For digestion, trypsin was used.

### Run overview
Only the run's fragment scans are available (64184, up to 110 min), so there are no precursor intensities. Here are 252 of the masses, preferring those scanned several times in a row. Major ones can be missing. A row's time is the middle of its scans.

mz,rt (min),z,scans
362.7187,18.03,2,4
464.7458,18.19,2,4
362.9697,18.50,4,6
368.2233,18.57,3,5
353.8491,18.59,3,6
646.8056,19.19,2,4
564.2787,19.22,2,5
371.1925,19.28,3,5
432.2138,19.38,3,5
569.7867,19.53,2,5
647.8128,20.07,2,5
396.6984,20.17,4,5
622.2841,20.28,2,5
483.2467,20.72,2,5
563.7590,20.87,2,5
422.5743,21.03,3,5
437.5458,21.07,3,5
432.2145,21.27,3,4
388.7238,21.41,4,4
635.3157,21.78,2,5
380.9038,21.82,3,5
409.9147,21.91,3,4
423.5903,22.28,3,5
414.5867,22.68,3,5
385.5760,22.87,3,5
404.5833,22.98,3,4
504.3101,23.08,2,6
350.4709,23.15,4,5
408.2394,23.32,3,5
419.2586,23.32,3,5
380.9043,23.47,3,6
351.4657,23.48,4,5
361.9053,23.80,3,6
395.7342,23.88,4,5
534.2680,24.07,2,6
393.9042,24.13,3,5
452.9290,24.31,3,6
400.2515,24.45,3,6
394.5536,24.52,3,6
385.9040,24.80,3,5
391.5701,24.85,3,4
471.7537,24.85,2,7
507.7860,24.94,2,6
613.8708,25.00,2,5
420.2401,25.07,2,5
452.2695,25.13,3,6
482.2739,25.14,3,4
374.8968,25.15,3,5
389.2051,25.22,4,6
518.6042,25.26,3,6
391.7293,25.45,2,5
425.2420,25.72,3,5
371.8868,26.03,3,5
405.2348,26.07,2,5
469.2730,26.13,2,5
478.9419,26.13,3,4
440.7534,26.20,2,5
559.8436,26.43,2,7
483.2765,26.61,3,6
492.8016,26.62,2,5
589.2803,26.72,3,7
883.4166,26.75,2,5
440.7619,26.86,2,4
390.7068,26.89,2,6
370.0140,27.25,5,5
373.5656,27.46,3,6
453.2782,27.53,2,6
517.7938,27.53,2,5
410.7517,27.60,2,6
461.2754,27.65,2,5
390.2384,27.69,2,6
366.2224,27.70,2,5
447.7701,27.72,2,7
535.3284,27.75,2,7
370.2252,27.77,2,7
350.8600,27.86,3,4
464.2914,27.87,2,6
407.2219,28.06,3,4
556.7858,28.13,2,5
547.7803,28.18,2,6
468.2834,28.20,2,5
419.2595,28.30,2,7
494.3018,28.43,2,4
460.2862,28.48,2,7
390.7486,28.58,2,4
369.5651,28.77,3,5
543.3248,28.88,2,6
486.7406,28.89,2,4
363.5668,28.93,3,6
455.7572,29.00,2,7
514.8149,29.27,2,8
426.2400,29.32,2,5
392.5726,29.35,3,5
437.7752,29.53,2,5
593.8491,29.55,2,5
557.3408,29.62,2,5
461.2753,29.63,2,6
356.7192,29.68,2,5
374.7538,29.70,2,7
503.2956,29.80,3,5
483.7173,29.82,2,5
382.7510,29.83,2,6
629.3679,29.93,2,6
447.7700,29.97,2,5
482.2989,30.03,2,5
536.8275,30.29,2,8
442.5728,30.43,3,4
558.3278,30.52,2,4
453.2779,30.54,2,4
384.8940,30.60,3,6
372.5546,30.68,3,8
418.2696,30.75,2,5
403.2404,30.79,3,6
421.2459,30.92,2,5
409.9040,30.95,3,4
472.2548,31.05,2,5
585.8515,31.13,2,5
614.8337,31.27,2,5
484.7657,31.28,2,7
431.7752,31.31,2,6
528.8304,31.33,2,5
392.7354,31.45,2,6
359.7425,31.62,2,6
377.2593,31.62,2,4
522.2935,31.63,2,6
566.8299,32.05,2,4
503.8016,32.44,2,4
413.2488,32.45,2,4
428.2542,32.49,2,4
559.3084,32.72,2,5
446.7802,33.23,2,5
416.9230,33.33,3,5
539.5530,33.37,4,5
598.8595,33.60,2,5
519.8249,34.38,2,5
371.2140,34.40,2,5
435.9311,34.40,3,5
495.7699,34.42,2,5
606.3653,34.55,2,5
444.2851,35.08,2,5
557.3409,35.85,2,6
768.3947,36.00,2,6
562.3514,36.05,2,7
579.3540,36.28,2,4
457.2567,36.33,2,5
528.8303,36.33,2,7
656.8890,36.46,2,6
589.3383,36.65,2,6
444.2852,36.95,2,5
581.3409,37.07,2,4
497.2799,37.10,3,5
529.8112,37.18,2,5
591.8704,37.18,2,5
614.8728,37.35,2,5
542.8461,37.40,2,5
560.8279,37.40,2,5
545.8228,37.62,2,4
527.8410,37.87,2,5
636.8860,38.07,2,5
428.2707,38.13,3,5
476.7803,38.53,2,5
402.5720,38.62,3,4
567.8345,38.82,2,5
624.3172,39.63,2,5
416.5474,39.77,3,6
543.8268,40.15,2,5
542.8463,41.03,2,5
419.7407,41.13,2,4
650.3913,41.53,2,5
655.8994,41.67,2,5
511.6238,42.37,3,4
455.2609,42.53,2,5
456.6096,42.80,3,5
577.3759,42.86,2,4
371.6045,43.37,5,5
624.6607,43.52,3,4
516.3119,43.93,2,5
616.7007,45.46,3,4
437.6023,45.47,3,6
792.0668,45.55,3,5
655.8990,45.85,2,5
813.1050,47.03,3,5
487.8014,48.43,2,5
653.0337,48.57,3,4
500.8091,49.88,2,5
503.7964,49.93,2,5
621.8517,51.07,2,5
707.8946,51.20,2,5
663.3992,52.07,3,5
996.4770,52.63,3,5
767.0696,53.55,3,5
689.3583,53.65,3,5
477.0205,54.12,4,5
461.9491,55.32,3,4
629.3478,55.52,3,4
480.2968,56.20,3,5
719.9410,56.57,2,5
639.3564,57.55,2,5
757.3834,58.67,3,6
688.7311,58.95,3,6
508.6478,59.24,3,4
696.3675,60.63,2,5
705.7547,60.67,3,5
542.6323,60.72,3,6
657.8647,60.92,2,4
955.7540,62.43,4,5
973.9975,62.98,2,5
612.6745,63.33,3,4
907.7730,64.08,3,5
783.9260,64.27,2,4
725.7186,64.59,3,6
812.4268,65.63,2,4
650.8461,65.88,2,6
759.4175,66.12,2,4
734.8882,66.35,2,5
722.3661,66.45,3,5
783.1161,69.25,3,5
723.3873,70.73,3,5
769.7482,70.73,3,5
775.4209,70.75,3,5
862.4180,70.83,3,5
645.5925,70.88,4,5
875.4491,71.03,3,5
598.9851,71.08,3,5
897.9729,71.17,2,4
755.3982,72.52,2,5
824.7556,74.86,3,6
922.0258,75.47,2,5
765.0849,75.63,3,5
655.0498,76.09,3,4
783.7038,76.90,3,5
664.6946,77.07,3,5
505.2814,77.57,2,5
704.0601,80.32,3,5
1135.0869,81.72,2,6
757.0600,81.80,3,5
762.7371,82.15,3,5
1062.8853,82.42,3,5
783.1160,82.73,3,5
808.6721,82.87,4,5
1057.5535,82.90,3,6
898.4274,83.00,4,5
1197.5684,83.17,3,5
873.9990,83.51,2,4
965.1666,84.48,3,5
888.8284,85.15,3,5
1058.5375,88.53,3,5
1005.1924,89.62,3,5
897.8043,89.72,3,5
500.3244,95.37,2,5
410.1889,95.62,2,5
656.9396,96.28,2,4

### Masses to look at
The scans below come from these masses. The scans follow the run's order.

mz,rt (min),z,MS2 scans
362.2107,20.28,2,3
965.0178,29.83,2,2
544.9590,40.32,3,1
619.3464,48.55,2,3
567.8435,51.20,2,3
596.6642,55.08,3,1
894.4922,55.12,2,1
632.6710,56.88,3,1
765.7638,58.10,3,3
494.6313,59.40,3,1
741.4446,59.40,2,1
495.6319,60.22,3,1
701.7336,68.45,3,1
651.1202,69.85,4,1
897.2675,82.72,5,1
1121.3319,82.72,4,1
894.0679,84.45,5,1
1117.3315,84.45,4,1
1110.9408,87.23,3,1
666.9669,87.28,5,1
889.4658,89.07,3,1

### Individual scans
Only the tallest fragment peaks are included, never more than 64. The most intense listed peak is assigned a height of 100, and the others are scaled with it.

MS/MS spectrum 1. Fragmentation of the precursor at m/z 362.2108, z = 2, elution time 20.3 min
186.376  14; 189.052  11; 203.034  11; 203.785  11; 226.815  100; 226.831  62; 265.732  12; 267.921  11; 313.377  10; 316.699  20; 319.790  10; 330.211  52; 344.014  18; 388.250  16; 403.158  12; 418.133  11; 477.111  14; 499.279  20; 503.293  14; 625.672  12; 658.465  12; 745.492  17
Match: unidentified

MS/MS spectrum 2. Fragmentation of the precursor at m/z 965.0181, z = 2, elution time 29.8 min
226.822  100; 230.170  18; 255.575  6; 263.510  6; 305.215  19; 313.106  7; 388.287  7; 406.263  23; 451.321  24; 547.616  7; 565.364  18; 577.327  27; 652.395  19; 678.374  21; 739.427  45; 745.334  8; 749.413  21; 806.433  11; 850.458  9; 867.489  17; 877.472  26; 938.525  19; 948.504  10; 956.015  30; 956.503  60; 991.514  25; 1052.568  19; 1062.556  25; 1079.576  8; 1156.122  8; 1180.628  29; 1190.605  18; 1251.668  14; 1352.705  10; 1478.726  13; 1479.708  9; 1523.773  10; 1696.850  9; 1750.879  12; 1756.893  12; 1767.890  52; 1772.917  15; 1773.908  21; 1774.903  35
Match: [TMTpro]-TGNTAGANAQSSNK[TMTpro] (0.99)
Fragment annotation: 305.215 whole tag | 406.263 b1 | 451.321 y1 | 565.364 y2 | 577.327 b3 | 652.395 y3 | 678.374 b4 | 739.427 y4 | 749.413 b5 | 806.433 b6 | 850.458 y5-NH3 | 867.489 y5 | 877.472 b7 | 938.525 y6 | 956.015 parent-H2O^2+ | 956.503 parent-NH3^2+ | 991.514 b8 | 1052.568 y7 | 1062.556 b9 | 1180.628 y9 | 1190.605 b10 | 1251.668 y10 | 1352.705 y11 | 1478.726 b13 | 1523.773 y13

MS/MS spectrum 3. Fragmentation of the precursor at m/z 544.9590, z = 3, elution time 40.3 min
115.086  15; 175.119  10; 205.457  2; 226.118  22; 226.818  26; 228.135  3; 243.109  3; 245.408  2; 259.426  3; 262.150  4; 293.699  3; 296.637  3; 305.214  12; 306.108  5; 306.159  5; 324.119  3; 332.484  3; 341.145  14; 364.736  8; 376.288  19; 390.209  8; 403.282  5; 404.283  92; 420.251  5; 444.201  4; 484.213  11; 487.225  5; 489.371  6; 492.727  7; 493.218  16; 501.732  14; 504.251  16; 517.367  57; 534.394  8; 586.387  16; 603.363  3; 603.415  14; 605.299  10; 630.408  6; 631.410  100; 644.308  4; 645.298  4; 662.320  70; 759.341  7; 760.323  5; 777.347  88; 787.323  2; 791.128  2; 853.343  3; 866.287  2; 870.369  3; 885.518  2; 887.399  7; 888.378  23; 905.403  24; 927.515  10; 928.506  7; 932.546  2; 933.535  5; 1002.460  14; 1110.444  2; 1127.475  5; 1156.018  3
Match: [TMTpro]-VINPQDGTNQSR (0.99)
Fragment annotation: 175.119 y1 | 226.118 internal PQ | 228.135 internal IN | 243.109 internal NQ | 262.150 y2 | 305.214 whole tag | 341.145 internal PQD | 376.288 a1 | 390.209 y3 | 404.283 b1 | 444.201 y8-H2O^2+ | 487.225 y4-NH3 | 489.371 a2 | 492.727 y9-H2O^2+ | 493.218 y9-NH3^2+ | 501.732 y9^2+ | 504.251 y4 | 517.367 b2 | 603.415 a3 | 605.299 y5 | 631.410 b3 | 644.308 y6-H2O | 645.298 y6-NH3 | 662.320 y6 | 759.341 y7-H2O | 760.323 y7-NH3 | 777.347 y7 | 887.399 y8-H2O | 888.378 y8-NH3 | 905.403 y8 | 1002.460 y9

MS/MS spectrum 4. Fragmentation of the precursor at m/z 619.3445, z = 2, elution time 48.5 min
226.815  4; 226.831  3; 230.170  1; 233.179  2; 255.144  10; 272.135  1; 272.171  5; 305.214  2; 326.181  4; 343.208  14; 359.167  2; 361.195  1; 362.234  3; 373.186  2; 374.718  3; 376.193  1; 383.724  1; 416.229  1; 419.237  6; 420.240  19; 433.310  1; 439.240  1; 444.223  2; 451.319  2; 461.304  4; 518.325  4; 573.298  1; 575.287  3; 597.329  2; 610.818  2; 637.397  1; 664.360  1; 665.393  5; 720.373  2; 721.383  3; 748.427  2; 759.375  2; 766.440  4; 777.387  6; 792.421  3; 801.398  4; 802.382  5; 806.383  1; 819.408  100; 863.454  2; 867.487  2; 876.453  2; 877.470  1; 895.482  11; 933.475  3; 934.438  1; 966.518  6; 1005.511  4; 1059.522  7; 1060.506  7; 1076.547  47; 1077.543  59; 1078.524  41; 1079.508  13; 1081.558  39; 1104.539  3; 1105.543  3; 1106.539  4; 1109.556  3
Match: [TMTpro]-GVGFTEAPR (0.99)
Fragment annotation: 255.144 y2-NH3 | 272.171 y2 | 305.214 whole tag | 326.181 y3-NH3 | 343.208 y3 | 362.234 b1 | 433.310 a2 | 461.304 b2 | 518.325 b3 | 573.298 y5 | 637.397 a4 | 665.393 b4 | 720.373 y6 | 748.427 b5-H2O | 759.375 y7-H2O | 766.440 b5 | 777.387 y7 | 867.487 a6 | 876.453 y8 | 877.470 b6-H2O | 895.482 b6 | 966.518 b7
Likely co-fragmented peptide: [TMTpro]-DPFGAASGGR/2 at m/z 619.83, with 376.193 y4 | 575.287 y7 | 664.360 b3 | 721.383 b4 | 792.421 b5 | 819.408 y9 | 863.454 b6

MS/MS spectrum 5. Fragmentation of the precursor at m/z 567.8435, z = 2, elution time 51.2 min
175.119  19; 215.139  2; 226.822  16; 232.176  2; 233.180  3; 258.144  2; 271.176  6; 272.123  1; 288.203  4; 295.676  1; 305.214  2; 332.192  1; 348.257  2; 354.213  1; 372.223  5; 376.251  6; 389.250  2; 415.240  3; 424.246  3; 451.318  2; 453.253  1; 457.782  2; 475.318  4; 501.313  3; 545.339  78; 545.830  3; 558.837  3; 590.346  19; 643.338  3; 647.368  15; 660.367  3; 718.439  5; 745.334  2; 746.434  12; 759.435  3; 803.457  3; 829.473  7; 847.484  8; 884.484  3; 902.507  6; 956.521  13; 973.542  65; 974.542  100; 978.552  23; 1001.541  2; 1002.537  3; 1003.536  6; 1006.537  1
Match: [TMTpro]-AVDGVTLR (0.99)
Fragment annotation: 175.119 y1 | 215.139 internal TL | 258.144 internal GVT | 271.176 y2-NH3 | 272.123 internal VDG | 288.203 y2 | 305.214 whole tag | 348.257 a1 | 372.223 y3-NH3 | 376.251 b1 | 389.250 y3 | 475.318 b2 | 545.339 y5 | 558.837 parent-H2O^2+ | 590.346 b3 | 643.338 y6-NH3 | 647.368 b4 | 660.367 y6 | 718.439 a5 | 746.434 b5 | 759.435 y7 | 829.473 b6-H2O | 847.484 b6

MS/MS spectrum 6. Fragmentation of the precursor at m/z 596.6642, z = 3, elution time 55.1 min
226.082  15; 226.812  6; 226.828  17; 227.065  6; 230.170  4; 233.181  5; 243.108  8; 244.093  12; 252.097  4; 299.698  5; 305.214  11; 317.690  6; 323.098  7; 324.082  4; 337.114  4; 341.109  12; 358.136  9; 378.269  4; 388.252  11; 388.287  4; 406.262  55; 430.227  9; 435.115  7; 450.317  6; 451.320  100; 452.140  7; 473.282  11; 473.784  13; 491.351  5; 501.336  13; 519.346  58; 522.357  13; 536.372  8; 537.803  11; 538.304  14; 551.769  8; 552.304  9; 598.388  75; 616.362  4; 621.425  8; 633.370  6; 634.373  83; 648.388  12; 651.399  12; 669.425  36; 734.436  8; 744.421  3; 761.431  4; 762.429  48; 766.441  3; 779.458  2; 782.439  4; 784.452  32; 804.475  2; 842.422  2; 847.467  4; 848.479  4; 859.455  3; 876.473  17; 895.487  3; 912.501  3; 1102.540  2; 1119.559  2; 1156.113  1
Match: [TMTpro]-TLDQNQDAFK[TMTpro] (0.99)
Fragment annotation: 243.108 internal QN | 244.093 internal DQ | 299.698 y2^2+ | 305.214 whole tag | 358.136 internal DQN | 378.269 a1 | 406.262 b1 | 451.320 y1 | 491.351 a2 | 501.336 b2-H2O | 519.346 b2 | 598.388 y2 | 616.362 b3-H2O | 634.373 b3 | 669.425 y3 | 734.436 a4 | 744.421 b4-H2O | 762.429 b4 | 766.441 y4-H2O | 784.452 y4 | 848.479 a5 | 859.455 b5-NH3 | 876.473 b5 | 895.487 y5-NH3 | 912.501 y5 | 1102.540 b7-NH3 | 1119.559 b7

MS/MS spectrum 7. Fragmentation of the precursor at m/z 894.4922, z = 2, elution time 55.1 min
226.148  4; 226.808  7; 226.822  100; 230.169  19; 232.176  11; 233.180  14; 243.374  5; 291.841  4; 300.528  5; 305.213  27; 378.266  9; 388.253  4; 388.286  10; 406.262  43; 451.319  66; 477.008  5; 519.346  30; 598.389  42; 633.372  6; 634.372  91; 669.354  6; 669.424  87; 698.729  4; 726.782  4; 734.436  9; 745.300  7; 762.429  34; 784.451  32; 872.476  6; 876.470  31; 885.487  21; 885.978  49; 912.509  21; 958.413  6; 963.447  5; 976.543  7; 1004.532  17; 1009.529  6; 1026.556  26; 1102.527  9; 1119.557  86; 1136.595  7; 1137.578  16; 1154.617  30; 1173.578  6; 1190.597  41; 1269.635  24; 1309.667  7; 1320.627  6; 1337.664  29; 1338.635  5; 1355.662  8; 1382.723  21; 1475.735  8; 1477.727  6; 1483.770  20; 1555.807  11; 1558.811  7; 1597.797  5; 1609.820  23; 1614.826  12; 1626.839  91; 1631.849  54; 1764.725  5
Same neutral mass as scan 6, in a different charge state and at about the same time. The peaks in common include scan 6's b4, b5, b7, y1, y2, y3, y4 and y5.
Match: [TMTpro]-TLDQNQDAFK[TMTpro] (0.99)
Fragment annotation: 305.213 whole tag | 378.266 a1 | 406.262 b1 | 451.319 y1 | 519.346 b2 | 598.389 y2 | 634.372 b3 | 669.424 y3 | 734.436 a4 | 762.429 b4 | 784.451 y4 | 876.470 b5 | 885.487 parent-H2O^2+ | 885.978 parent-NH3^2+ | 912.509 y5 | 976.543 a6 | 1004.532 b6 | 1009.529 y6-NH3 | 1026.556 y6 | 1102.527 b7-NH3 | 1119.557 b7 | 1136.595 y7-H2O | 1137.578 y7-NH3 | 1154.617 y7 | 1173.578 b8-NH3 | 1190.597 b8 | 1269.635 y8 | 1309.667 a9 | 1320.627 b9-NH3 | 1337.664 b9 | 1382.723 y9

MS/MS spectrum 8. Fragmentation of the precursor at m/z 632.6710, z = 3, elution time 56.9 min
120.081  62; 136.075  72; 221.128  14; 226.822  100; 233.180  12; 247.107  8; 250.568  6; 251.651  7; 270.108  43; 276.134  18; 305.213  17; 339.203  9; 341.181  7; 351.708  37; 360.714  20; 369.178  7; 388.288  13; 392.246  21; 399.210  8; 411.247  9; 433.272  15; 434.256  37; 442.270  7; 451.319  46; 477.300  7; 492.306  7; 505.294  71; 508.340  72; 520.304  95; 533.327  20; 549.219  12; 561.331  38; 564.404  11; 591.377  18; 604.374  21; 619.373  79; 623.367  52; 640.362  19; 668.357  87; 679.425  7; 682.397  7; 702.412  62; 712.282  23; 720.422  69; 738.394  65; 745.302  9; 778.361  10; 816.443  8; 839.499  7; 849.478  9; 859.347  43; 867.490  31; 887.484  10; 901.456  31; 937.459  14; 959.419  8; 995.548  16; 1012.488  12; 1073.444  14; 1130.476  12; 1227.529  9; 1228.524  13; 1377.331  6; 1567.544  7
Match: [TMTpro]-SQVTFQYDDGK[TMTpro] (0.99)
Fragment annotation: 120.081 immonium F | 136.075 immonium Y | 276.134 internal FQ | 305.213 whole tag | 392.246 b1 | 451.319 y1 | 492.306 a2 | 508.340 y2 | 520.304 b2 | 591.377 a3 | 619.373 b3 | 623.367 y3 | 702.412 b4-H2O | 720.422 b4 | 738.394 y4 | 839.499 a5 | 849.478 b5-H2O | 867.490 b5 | 901.456 y5 | 995.548 b6 | 1012.488 y6-NH3

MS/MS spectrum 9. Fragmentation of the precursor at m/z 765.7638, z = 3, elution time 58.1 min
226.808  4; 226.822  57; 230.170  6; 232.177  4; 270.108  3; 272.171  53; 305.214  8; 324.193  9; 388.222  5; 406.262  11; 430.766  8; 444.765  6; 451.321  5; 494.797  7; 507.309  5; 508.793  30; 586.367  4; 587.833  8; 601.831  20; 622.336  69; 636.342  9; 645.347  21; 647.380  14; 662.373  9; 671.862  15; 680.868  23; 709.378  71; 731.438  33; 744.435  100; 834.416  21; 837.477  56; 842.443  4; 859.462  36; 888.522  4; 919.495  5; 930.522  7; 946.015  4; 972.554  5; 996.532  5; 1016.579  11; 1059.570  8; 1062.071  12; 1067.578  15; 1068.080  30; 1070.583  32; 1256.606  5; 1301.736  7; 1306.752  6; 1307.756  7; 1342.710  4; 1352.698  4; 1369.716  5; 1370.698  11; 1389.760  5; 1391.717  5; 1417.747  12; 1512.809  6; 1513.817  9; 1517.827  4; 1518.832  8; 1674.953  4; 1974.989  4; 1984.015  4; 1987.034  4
Match: [TMTpro]-TTDPDGK[TMTpro]IN[Deamidated]GTQLGLR (0.99)
Fragment annotation: 270.108 internal PDG | 305.214 whole tag | 406.262 b1 | 507.309 b2 | 586.367 y5 | 622.336 b3 | 662.373 b7^2+ | 731.438 y11^2+ | 744.435 y7 | 834.416 b5 | 837.477 y13^2+ | 842.443 y8-NH3 | 859.462 y8 | 919.495 b12^2+ | 930.522 internal PDGK[TMTpro]IN[Deamidated] | 972.554 y9

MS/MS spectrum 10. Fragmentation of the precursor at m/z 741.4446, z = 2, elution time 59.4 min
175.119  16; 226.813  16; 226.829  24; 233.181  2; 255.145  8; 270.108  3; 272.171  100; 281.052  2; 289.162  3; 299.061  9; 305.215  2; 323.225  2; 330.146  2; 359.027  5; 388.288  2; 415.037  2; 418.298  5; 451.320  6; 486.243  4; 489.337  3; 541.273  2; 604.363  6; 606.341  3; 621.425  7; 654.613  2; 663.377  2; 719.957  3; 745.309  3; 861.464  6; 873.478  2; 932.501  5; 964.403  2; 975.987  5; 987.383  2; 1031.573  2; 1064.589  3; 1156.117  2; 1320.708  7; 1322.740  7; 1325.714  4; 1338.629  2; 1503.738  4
Match: [TMTpro]-LADAADAVK[TMTpro] (0.90)
Fragment annotation: 305.215 whole tag | 418.298 b1 | 451.320 y1 | 489.337 b2 | 604.363 b3 | 621.425 y3 | 861.464 b6 | 932.501 b7 | 1031.573 b8 | 1064.589 y8

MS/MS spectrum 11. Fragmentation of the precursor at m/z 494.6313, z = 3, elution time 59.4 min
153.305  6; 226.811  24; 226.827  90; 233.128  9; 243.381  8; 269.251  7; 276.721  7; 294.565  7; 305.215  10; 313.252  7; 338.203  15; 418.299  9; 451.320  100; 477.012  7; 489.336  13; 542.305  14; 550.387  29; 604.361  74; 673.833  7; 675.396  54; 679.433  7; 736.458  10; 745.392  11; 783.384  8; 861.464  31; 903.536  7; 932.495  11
The same neutral mass as scan 10, in a different charge state and at about the same time. Shared peaks include scan 10's b1, b2, b3, b6, b7 and y1.
Match: [TMTpro]-LADAADAVK[TMTpro] (0.99)
Fragment annotation: 305.215 whole tag | 418.299 b1 | 451.320 y1 | 489.336 b2 | 550.387 y2 | 604.361 b3 | 675.396 b4 | 736.458 y4 | 861.464 b6 | 932.495 b7

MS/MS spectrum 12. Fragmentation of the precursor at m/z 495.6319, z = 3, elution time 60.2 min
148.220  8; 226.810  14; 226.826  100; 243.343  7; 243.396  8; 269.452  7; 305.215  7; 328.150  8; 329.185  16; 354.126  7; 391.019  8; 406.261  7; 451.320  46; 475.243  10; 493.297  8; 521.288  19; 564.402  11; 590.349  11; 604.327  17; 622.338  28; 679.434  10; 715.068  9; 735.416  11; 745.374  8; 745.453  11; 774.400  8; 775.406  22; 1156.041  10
Match: [TMTpro]-TDTIADIK[TMTpro] (0.90) or [TMTpro]-TDTLADIK[TMTpro] (0.05)
Mass alone cannot separate the I and L versions.
Fragment annotation (top candidate): 305.215 whole tag | 406.261 b1 | 451.320 y1 | 493.297 a2 | 521.288 b2 | 564.402 y2 | 604.327 b3-H2O | 622.338 b3 | 679.434 y3 | 735.416 b4

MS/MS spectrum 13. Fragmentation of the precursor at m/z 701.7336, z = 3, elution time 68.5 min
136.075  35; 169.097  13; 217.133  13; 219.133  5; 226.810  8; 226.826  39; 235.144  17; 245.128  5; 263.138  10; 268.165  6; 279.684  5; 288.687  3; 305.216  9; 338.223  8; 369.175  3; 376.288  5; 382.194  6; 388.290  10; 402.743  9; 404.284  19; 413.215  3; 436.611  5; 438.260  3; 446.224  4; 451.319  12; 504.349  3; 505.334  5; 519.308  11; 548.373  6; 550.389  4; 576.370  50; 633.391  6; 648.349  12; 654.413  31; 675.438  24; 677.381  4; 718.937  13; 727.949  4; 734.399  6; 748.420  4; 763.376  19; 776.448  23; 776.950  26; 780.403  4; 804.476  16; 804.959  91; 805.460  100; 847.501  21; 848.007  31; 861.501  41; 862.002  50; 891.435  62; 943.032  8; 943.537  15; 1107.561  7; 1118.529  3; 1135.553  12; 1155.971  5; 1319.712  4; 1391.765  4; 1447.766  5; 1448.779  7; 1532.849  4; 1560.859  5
Match: [TMTpro]-VTAVEAK[TMTpro]EDGIYVT (0.99)
Fragment annotation: 136.075 immonium Y | 219.133 y2 | 305.216 whole tag | 376.288 a1 | 382.194 y3 | 404.284 b1 | 505.334 b2 | 548.373 a3 | 576.370 b3 | 633.391 internal EAK[TMTpro] | 654.413 b7^2+ | 675.438 b4 | 677.381 internal K[TMTpro]ED | 718.937 b8^2+ | 734.399 internal K[TMTpro]EDG | 748.420 internal AK[TMTpro]ED | 776.448 b9^2+ | 776.950 b9^2+ iso1 | 804.476 b5 | 804.959 b10^2+ | 805.460 b10^2+ iso1 | 861.501 b11^2+ | 862.002 b11^2+ iso1 | 943.032 b12^2+ | 943.537 b12^2+ iso1

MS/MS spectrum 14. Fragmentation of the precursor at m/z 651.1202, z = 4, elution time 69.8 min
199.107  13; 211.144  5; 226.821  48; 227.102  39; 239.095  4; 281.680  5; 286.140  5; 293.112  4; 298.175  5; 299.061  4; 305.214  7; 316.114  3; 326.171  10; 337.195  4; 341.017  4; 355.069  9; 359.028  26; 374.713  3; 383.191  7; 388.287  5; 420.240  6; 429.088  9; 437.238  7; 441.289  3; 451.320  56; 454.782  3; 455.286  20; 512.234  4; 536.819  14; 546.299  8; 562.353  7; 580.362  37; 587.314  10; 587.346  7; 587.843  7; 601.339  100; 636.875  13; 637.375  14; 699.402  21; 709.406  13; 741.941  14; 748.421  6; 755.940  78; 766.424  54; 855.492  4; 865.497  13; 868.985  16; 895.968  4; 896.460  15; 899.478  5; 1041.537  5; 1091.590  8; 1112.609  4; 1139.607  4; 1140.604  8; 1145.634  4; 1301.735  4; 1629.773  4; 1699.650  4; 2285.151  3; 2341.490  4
Match: [TMTpro]-DGK[TMTpro]YEVPLPEVGEEK[TMTpro] (0.99)
Fragment annotation: 199.107 internal PE-CO | 211.144 internal PL | 227.102 internal PE | 281.680 y2-H2O^2+ | 286.140 internal EVG | 293.112 internal YE | 305.214 whole tag | 316.114 internal GEE | 326.171 internal EVP | 374.713 y4-H2O^2+ | 383.191 internal PEVG | 420.240 b1 | 437.238 internal PLPE | 451.320 y1 | 455.286 b3^2+ | 512.234 internal PEVGE | 536.819 b4^2+ | 546.299 y7^2+ | 562.353 y2-H2O | 580.362 y2 | 601.339 b5^2+ | 699.402 b7^2+ | 709.406 y3 | 748.421 y4-H2O | 755.940 b8^2+ | 766.424 y4 | 865.497 y5 | 868.985 b10^2+ | 1091.590 y7 | 1301.735 y9

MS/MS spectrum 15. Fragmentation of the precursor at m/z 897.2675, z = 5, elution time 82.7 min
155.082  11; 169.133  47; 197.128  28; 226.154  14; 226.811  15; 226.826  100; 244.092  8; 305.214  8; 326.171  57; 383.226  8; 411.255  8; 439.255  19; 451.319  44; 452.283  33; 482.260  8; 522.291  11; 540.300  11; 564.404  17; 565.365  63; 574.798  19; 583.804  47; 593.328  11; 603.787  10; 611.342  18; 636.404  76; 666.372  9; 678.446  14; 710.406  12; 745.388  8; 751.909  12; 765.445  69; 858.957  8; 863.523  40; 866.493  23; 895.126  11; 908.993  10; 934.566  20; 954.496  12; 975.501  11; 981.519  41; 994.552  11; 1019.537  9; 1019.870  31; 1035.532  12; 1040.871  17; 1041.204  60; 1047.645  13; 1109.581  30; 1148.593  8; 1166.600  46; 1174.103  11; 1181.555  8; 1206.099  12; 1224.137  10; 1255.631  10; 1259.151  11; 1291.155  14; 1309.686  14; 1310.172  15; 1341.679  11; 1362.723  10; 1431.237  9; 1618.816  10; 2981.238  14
Match: [TMTpro]-FLAETDQGPVPVEITAVEDDHVVVDGNHM[Oxidation]LAGQNLK[TMTpro] (0.99)
Fragment annotation: 155.082 internal GP | 169.133 internal PV-CO | 197.128 internal PV | 244.092 internal DQ | 305.214 whole tag | 326.171 internal PVE | 439.255 internal PVEI | 451.319 y1 | 452.283 b1 | 522.291 internal PVPVE | 540.300 internal PVEIT | 564.404 y2 | 565.365 b2 | 611.342 internal PVEITA | 636.404 b3 | 666.372 y9^2+ | 678.446 y3 | 751.909 y11^2+ | 765.445 b4 | 858.957 y13^2+ | 863.523 y5 | 866.493 b5 | 934.566 y6 | 975.501 y24^3+ | 981.519 b6 | 1040.871 y26^3+ | 1041.204 y26^3+ iso1 | 1047.645 y7 | 1109.581 b7 | 1148.593 b8-H2O | 1166.600 b8 | 1174.103 y19-CH4SO^2+ | 1206.099 y19^2+ | 1255.631 y20^2+ | 1259.151 y21-CH4SO^2+ | 1291.155 y21^2+ | 1309.686 y22-CH4SO^2+ | 1341.679 y22^2+ | 1362.723 b10

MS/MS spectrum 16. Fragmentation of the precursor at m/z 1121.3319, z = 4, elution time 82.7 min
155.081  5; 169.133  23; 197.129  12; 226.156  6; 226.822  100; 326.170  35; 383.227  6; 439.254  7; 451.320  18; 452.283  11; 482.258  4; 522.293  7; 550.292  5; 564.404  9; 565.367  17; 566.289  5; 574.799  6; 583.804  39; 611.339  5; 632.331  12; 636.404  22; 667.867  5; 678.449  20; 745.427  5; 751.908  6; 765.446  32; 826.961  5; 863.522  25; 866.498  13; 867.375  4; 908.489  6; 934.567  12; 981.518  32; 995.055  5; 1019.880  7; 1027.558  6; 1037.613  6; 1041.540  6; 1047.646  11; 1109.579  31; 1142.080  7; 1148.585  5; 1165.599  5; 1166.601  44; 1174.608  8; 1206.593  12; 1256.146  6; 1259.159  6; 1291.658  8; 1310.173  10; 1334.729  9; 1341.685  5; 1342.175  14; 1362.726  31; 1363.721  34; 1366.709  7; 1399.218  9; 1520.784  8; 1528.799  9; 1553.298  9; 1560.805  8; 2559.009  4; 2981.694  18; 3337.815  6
Same neutral mass as scan 15, at another charge and at about the same time. Recurring here: scan 15's y1, y2, y3, y5, y6, y7, y11^2+ and y22^2+.
Match: [TMTpro]-FLAETDQGPVPVEITAVEDDHVVVDGNHM[Oxidation]LAGQNLK[TMTpro] (0.99)
Fragment annotation: 155.081 internal GP | 169.133 internal PV-CO | 197.129 internal PV | 326.170 internal PVE | 439.254 internal PVEI | 451.320 y1 | 452.283 b1 | 522.293 internal PVPVE | 564.404 y2 | 565.367 b2 | 611.339 internal PVEITA | 636.404 b3 | 678.449 y3 | 751.908 y11^2+ | 765.446 b4 | 863.522 y5 | 866.498 b5 | 908.489 y14^2+ | 934.567 y6 | 981.518 b6 | 1047.646 y7 | 1109.579 b7 | 1148.585 b8-H2O | 1166.601 b8 | 1334.729 a10 | 1341.685 y22^2+ | 1342.175 y22^2+ iso1 | 1362.726 b10 | 1363.721 b10 iso1 | 1528.799 y26-CH4SO^2+ | 1560.805 y26^2+

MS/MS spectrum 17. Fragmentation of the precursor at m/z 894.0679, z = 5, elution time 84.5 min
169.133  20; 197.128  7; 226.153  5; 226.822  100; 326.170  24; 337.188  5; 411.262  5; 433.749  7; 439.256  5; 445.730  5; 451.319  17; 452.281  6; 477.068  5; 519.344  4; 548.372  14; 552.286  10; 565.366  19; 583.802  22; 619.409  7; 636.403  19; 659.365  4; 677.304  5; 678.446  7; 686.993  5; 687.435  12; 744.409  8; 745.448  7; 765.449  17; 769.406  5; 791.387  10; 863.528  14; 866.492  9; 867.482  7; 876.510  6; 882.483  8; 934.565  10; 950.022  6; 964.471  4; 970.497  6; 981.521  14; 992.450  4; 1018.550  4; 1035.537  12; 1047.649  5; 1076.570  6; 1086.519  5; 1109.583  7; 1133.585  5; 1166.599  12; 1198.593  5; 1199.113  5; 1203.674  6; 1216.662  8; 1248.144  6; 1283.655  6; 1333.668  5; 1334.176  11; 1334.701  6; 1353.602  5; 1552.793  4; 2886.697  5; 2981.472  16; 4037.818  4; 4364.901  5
Compared with scan 16, the neutral mass is about 16.00 Da lighter. Shared peaks include that scan's b6, b7, b8, y1, y3, y5, y6 and y7. Moved by the same mass, divided by the ion's charge: scan 16's y22^2+ to 1333.668, y26^2+ to 1552.793.
Match: [TMTpro]-FLAETDQGPVPVEITAVEDDHVVVDGNHMLAGQNLK[TMTpro] (0.99)
Fragment annotation: 326.170 internal PVE | 439.256 y9^3+ | 451.319 y1 | 452.281 b1 | 565.366 b2 | 636.403 b3 | 678.446 y3 | 765.449 b4 | 863.528 y5 | 866.492 b5 | 934.565 y6 | 950.022 y15^2+ | 981.521 b6 | 1018.550 y16^2+ | 1035.537 y26^3+ | 1047.649 y7 | 1109.583 b7 | 1133.585 y18^2+ | 1166.599 b8 | 1333.668 y22^2+ | 1334.176 b22^2+ | 1552.793 y26^2+

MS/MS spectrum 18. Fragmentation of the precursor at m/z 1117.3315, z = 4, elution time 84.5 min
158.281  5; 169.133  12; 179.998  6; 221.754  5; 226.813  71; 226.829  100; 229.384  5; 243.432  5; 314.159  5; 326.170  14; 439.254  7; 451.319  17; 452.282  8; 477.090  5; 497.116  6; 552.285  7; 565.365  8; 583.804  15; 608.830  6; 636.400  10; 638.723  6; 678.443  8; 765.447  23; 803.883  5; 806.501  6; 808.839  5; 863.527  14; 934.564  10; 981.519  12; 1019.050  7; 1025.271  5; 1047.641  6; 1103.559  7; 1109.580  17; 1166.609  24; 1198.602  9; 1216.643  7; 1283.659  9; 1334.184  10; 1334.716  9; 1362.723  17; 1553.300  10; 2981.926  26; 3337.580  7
Same neutral mass as scan 17, at another charge and at about the same time. Shared peaks include scan 17's b8, b22^2+, y1, y3, y5, y6, y7 and y9^3+.
Match: [TMTpro]-FLAETDQGPVPVEITAVEDDHVVVDGNHMLAGQNLK[TMTpro] (0.90)
Fragment annotation: 326.170 internal PVE | 439.254 y9^3+ | 451.319 y1 | 452.282 b1 | 565.365 b2 | 636.400 b3 | 678.443 y3 | 765.447 b4 | 806.501 y4 | 863.527 y5 | 934.564 y6 | 981.519 b6 | 1047.641 y7 | 1109.580 b7 | 1166.609 b8 | 1334.184 b22^2+ | 1362.723 b10

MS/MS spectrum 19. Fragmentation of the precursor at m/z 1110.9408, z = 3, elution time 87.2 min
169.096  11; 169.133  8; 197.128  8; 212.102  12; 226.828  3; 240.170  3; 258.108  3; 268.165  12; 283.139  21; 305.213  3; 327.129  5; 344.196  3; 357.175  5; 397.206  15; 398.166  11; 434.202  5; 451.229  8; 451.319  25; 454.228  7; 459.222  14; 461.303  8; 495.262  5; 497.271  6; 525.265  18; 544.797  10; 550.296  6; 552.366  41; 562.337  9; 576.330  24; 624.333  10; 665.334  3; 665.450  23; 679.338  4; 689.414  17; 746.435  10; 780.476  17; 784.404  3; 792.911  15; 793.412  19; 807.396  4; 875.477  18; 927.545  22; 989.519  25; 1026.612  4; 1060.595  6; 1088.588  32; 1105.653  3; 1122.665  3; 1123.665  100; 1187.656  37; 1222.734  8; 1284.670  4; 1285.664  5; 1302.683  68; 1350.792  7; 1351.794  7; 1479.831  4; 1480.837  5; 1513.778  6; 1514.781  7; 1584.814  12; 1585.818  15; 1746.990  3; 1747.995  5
Match: [TMTpro]-GVDLGENVVDPNAPAVEGAVPVFDITK[TMTpro] (0.99)
Fragment annotation: 169.096 internal AP | 169.133 internal VP-CO | 197.128 internal VP | 212.102 internal PN | 258.108 internal EGA | 268.165 internal PAV | 283.139 internal PNA | 305.213 whole tag | 327.129 internal DPN | 344.196 internal PVF | 357.175 internal AVEG | 397.206 internal PAVE | 398.166 internal DPNA | 451.229 internal PNAPA | 451.319 y1 | 454.228 internal PAVEG | 459.222 internal PVFD | 461.303 b2 | 525.265 internal PAVEGA | 550.296 internal PNAPAV | 552.366 y2 | 562.337 y7^2+ | 576.330 b3 | 665.450 y3 | 689.414 b4 | 746.435 b5 | 780.476 y4 | 875.477 b6 | 927.545 y5 | 989.519 b7 | 1026.612 y6 | 1060.595 a8 | 1088.588 b8 | 1105.653 y7-H2O | 1123.665 y7 | 1187.656 b9 | 1222.734 y8 | 1284.670 b10-H2O | 1285.664 b10-NH3 | 1302.683 b10 | 1350.792 y10 | 1351.794 y10 iso1 | 1479.831 y11 | 1480.837 y11 iso1 | 1513.778 b12 | 1514.781 b12 iso1 | 1584.814 b13 | 1585.818 b13 iso1 | 1746.990 y14 | 1747.995 y14 iso1

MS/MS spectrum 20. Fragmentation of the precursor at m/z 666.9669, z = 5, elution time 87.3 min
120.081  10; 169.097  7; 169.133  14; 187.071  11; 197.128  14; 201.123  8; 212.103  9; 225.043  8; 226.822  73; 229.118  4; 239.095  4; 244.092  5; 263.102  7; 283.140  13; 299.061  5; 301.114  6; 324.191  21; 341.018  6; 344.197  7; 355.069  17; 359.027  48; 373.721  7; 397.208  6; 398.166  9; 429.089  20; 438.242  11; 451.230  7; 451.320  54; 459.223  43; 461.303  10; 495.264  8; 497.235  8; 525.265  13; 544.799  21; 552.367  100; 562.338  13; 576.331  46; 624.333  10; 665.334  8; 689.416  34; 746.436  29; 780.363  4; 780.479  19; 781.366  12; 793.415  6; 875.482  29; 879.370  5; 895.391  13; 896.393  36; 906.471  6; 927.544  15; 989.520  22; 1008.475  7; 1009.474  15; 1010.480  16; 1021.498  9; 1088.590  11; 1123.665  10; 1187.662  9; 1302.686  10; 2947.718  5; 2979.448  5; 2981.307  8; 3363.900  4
Same neutral mass as scan 19, at another charge and at about the same time. Recurring here: scan 19's b9, b10, y1, y2, y4, y5, y7 and y7^2+.
Match: [TMTpro]-GVDLGENVVDPNAPAVEGAVPVFDITK[TMTpro] (0.99)
Fragment annotation: 120.081 immonium F | 169.097 internal AP | 169.133 internal VP-CO | 187.071 internal GE | 197.128 internal VP | 201.123 internal DL-CO | 212.103 internal PN | 229.118 internal DL | 244.092 internal EN | 263.102 internal FD | 283.140 internal PNA | 301.114 internal GEN | 344.197 internal PVF | 397.208 internal PAVE | 398.166 internal DPNA | 451.230 internal PNAPA | 451.320 y1 | 459.223 internal PVFD | 461.303 b2 | 525.265 internal PAVEGA | 552.367 y2 | 562.338 y7^2+ | 576.331 b3 | 689.416 b4 | 746.436 b5 | 780.479 y4 | 875.482 b6 | 927.544 y5 | 989.520 b7 | 1088.590 b8 | 1123.665 y7 | 1187.662 b9 | 1302.686 b10

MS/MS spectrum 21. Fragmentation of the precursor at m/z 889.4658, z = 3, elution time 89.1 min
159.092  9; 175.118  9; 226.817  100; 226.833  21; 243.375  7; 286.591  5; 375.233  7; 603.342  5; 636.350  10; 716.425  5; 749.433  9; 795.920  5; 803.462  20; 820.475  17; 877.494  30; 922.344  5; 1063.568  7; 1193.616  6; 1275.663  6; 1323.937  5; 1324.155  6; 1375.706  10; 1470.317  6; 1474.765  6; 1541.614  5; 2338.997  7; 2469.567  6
Match: [TMTpro]-TETLAGWEVTNDEISLLDTVR (0.99)
Fragment annotation: 159.092 immonium W | 175.118 y1 | 375.233 y3 | 603.342 y5 | 636.350 b3 | 716.425 y6 | 749.433 b4 | 803.462 y7 | 820.475 b5 | 877.494 b6 | 1063.568 b7 | 1375.706 y12 | 1474.765 y13

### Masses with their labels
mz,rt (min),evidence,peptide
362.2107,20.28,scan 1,unassigned
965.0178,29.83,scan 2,[TMTpro]-TGNTAGANAQSSNK[TMTpro]
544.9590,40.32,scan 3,[TMTpro]-VINPQDGTNQSR
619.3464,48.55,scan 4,[TMTpro]-GVGFTEAPR
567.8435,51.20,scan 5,[TMTpro]-AVDGVTLR
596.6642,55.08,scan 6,[TMTpro]-TLDQNQDAFK[TMTpro]
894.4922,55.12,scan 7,[TMTpro]-TLDQNQDAFK[TMTpro]
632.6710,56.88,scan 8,[TMTpro]-SQVTFQYDDGK[TMTpro]
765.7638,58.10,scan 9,[TMTpro]-TTDPDGK[TMTpro]IN[Deamidated]GTQLGLR
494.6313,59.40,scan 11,[TMTpro]-LADAADAVK[TMTpro]
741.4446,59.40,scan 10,[TMTpro]-LADAADAVK[TMTpro]
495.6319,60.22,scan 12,[TMTpro]-TDTIADIK[TMTpro]
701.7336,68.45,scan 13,[TMTpro]-VTAVEAK[TMTpro]EDGIYVT
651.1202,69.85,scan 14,[TMTpro]-DGK[TMTpro]YEVPLPEVGEEK[TMTpro]
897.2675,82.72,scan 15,[TMTpro]-FLAETDQGPVPVEITAVEDDHVVVDGNHM[Oxidation]LAGQNLK[TMTpro]
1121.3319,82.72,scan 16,[TMTpro]-FLAETDQGPVPVEITAVEDDHVVVDGNHM[Oxidation]LAGQNLK[TMTpro]
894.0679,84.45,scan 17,[TMTpro]-FLAETDQGPVPVEITAVEDDHVVVDGNHMLAGQNLK[TMTpro]
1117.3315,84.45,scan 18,[TMTpro]-FLAETDQGPVPVEITAVEDDHVVVDGNHMLAGQNLK[TMTpro]
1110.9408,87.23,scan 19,[TMTpro]-GVDLGENVVDPNAPAVEGAVPVFDITK[TMTpro]
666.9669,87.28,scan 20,[TMTpro]-GVDLGENVVDPNAPAVEGAVPVFDITK[TMTpro]
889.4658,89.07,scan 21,[TMTpro]-TETLAGWEVTNDEISLLDTVR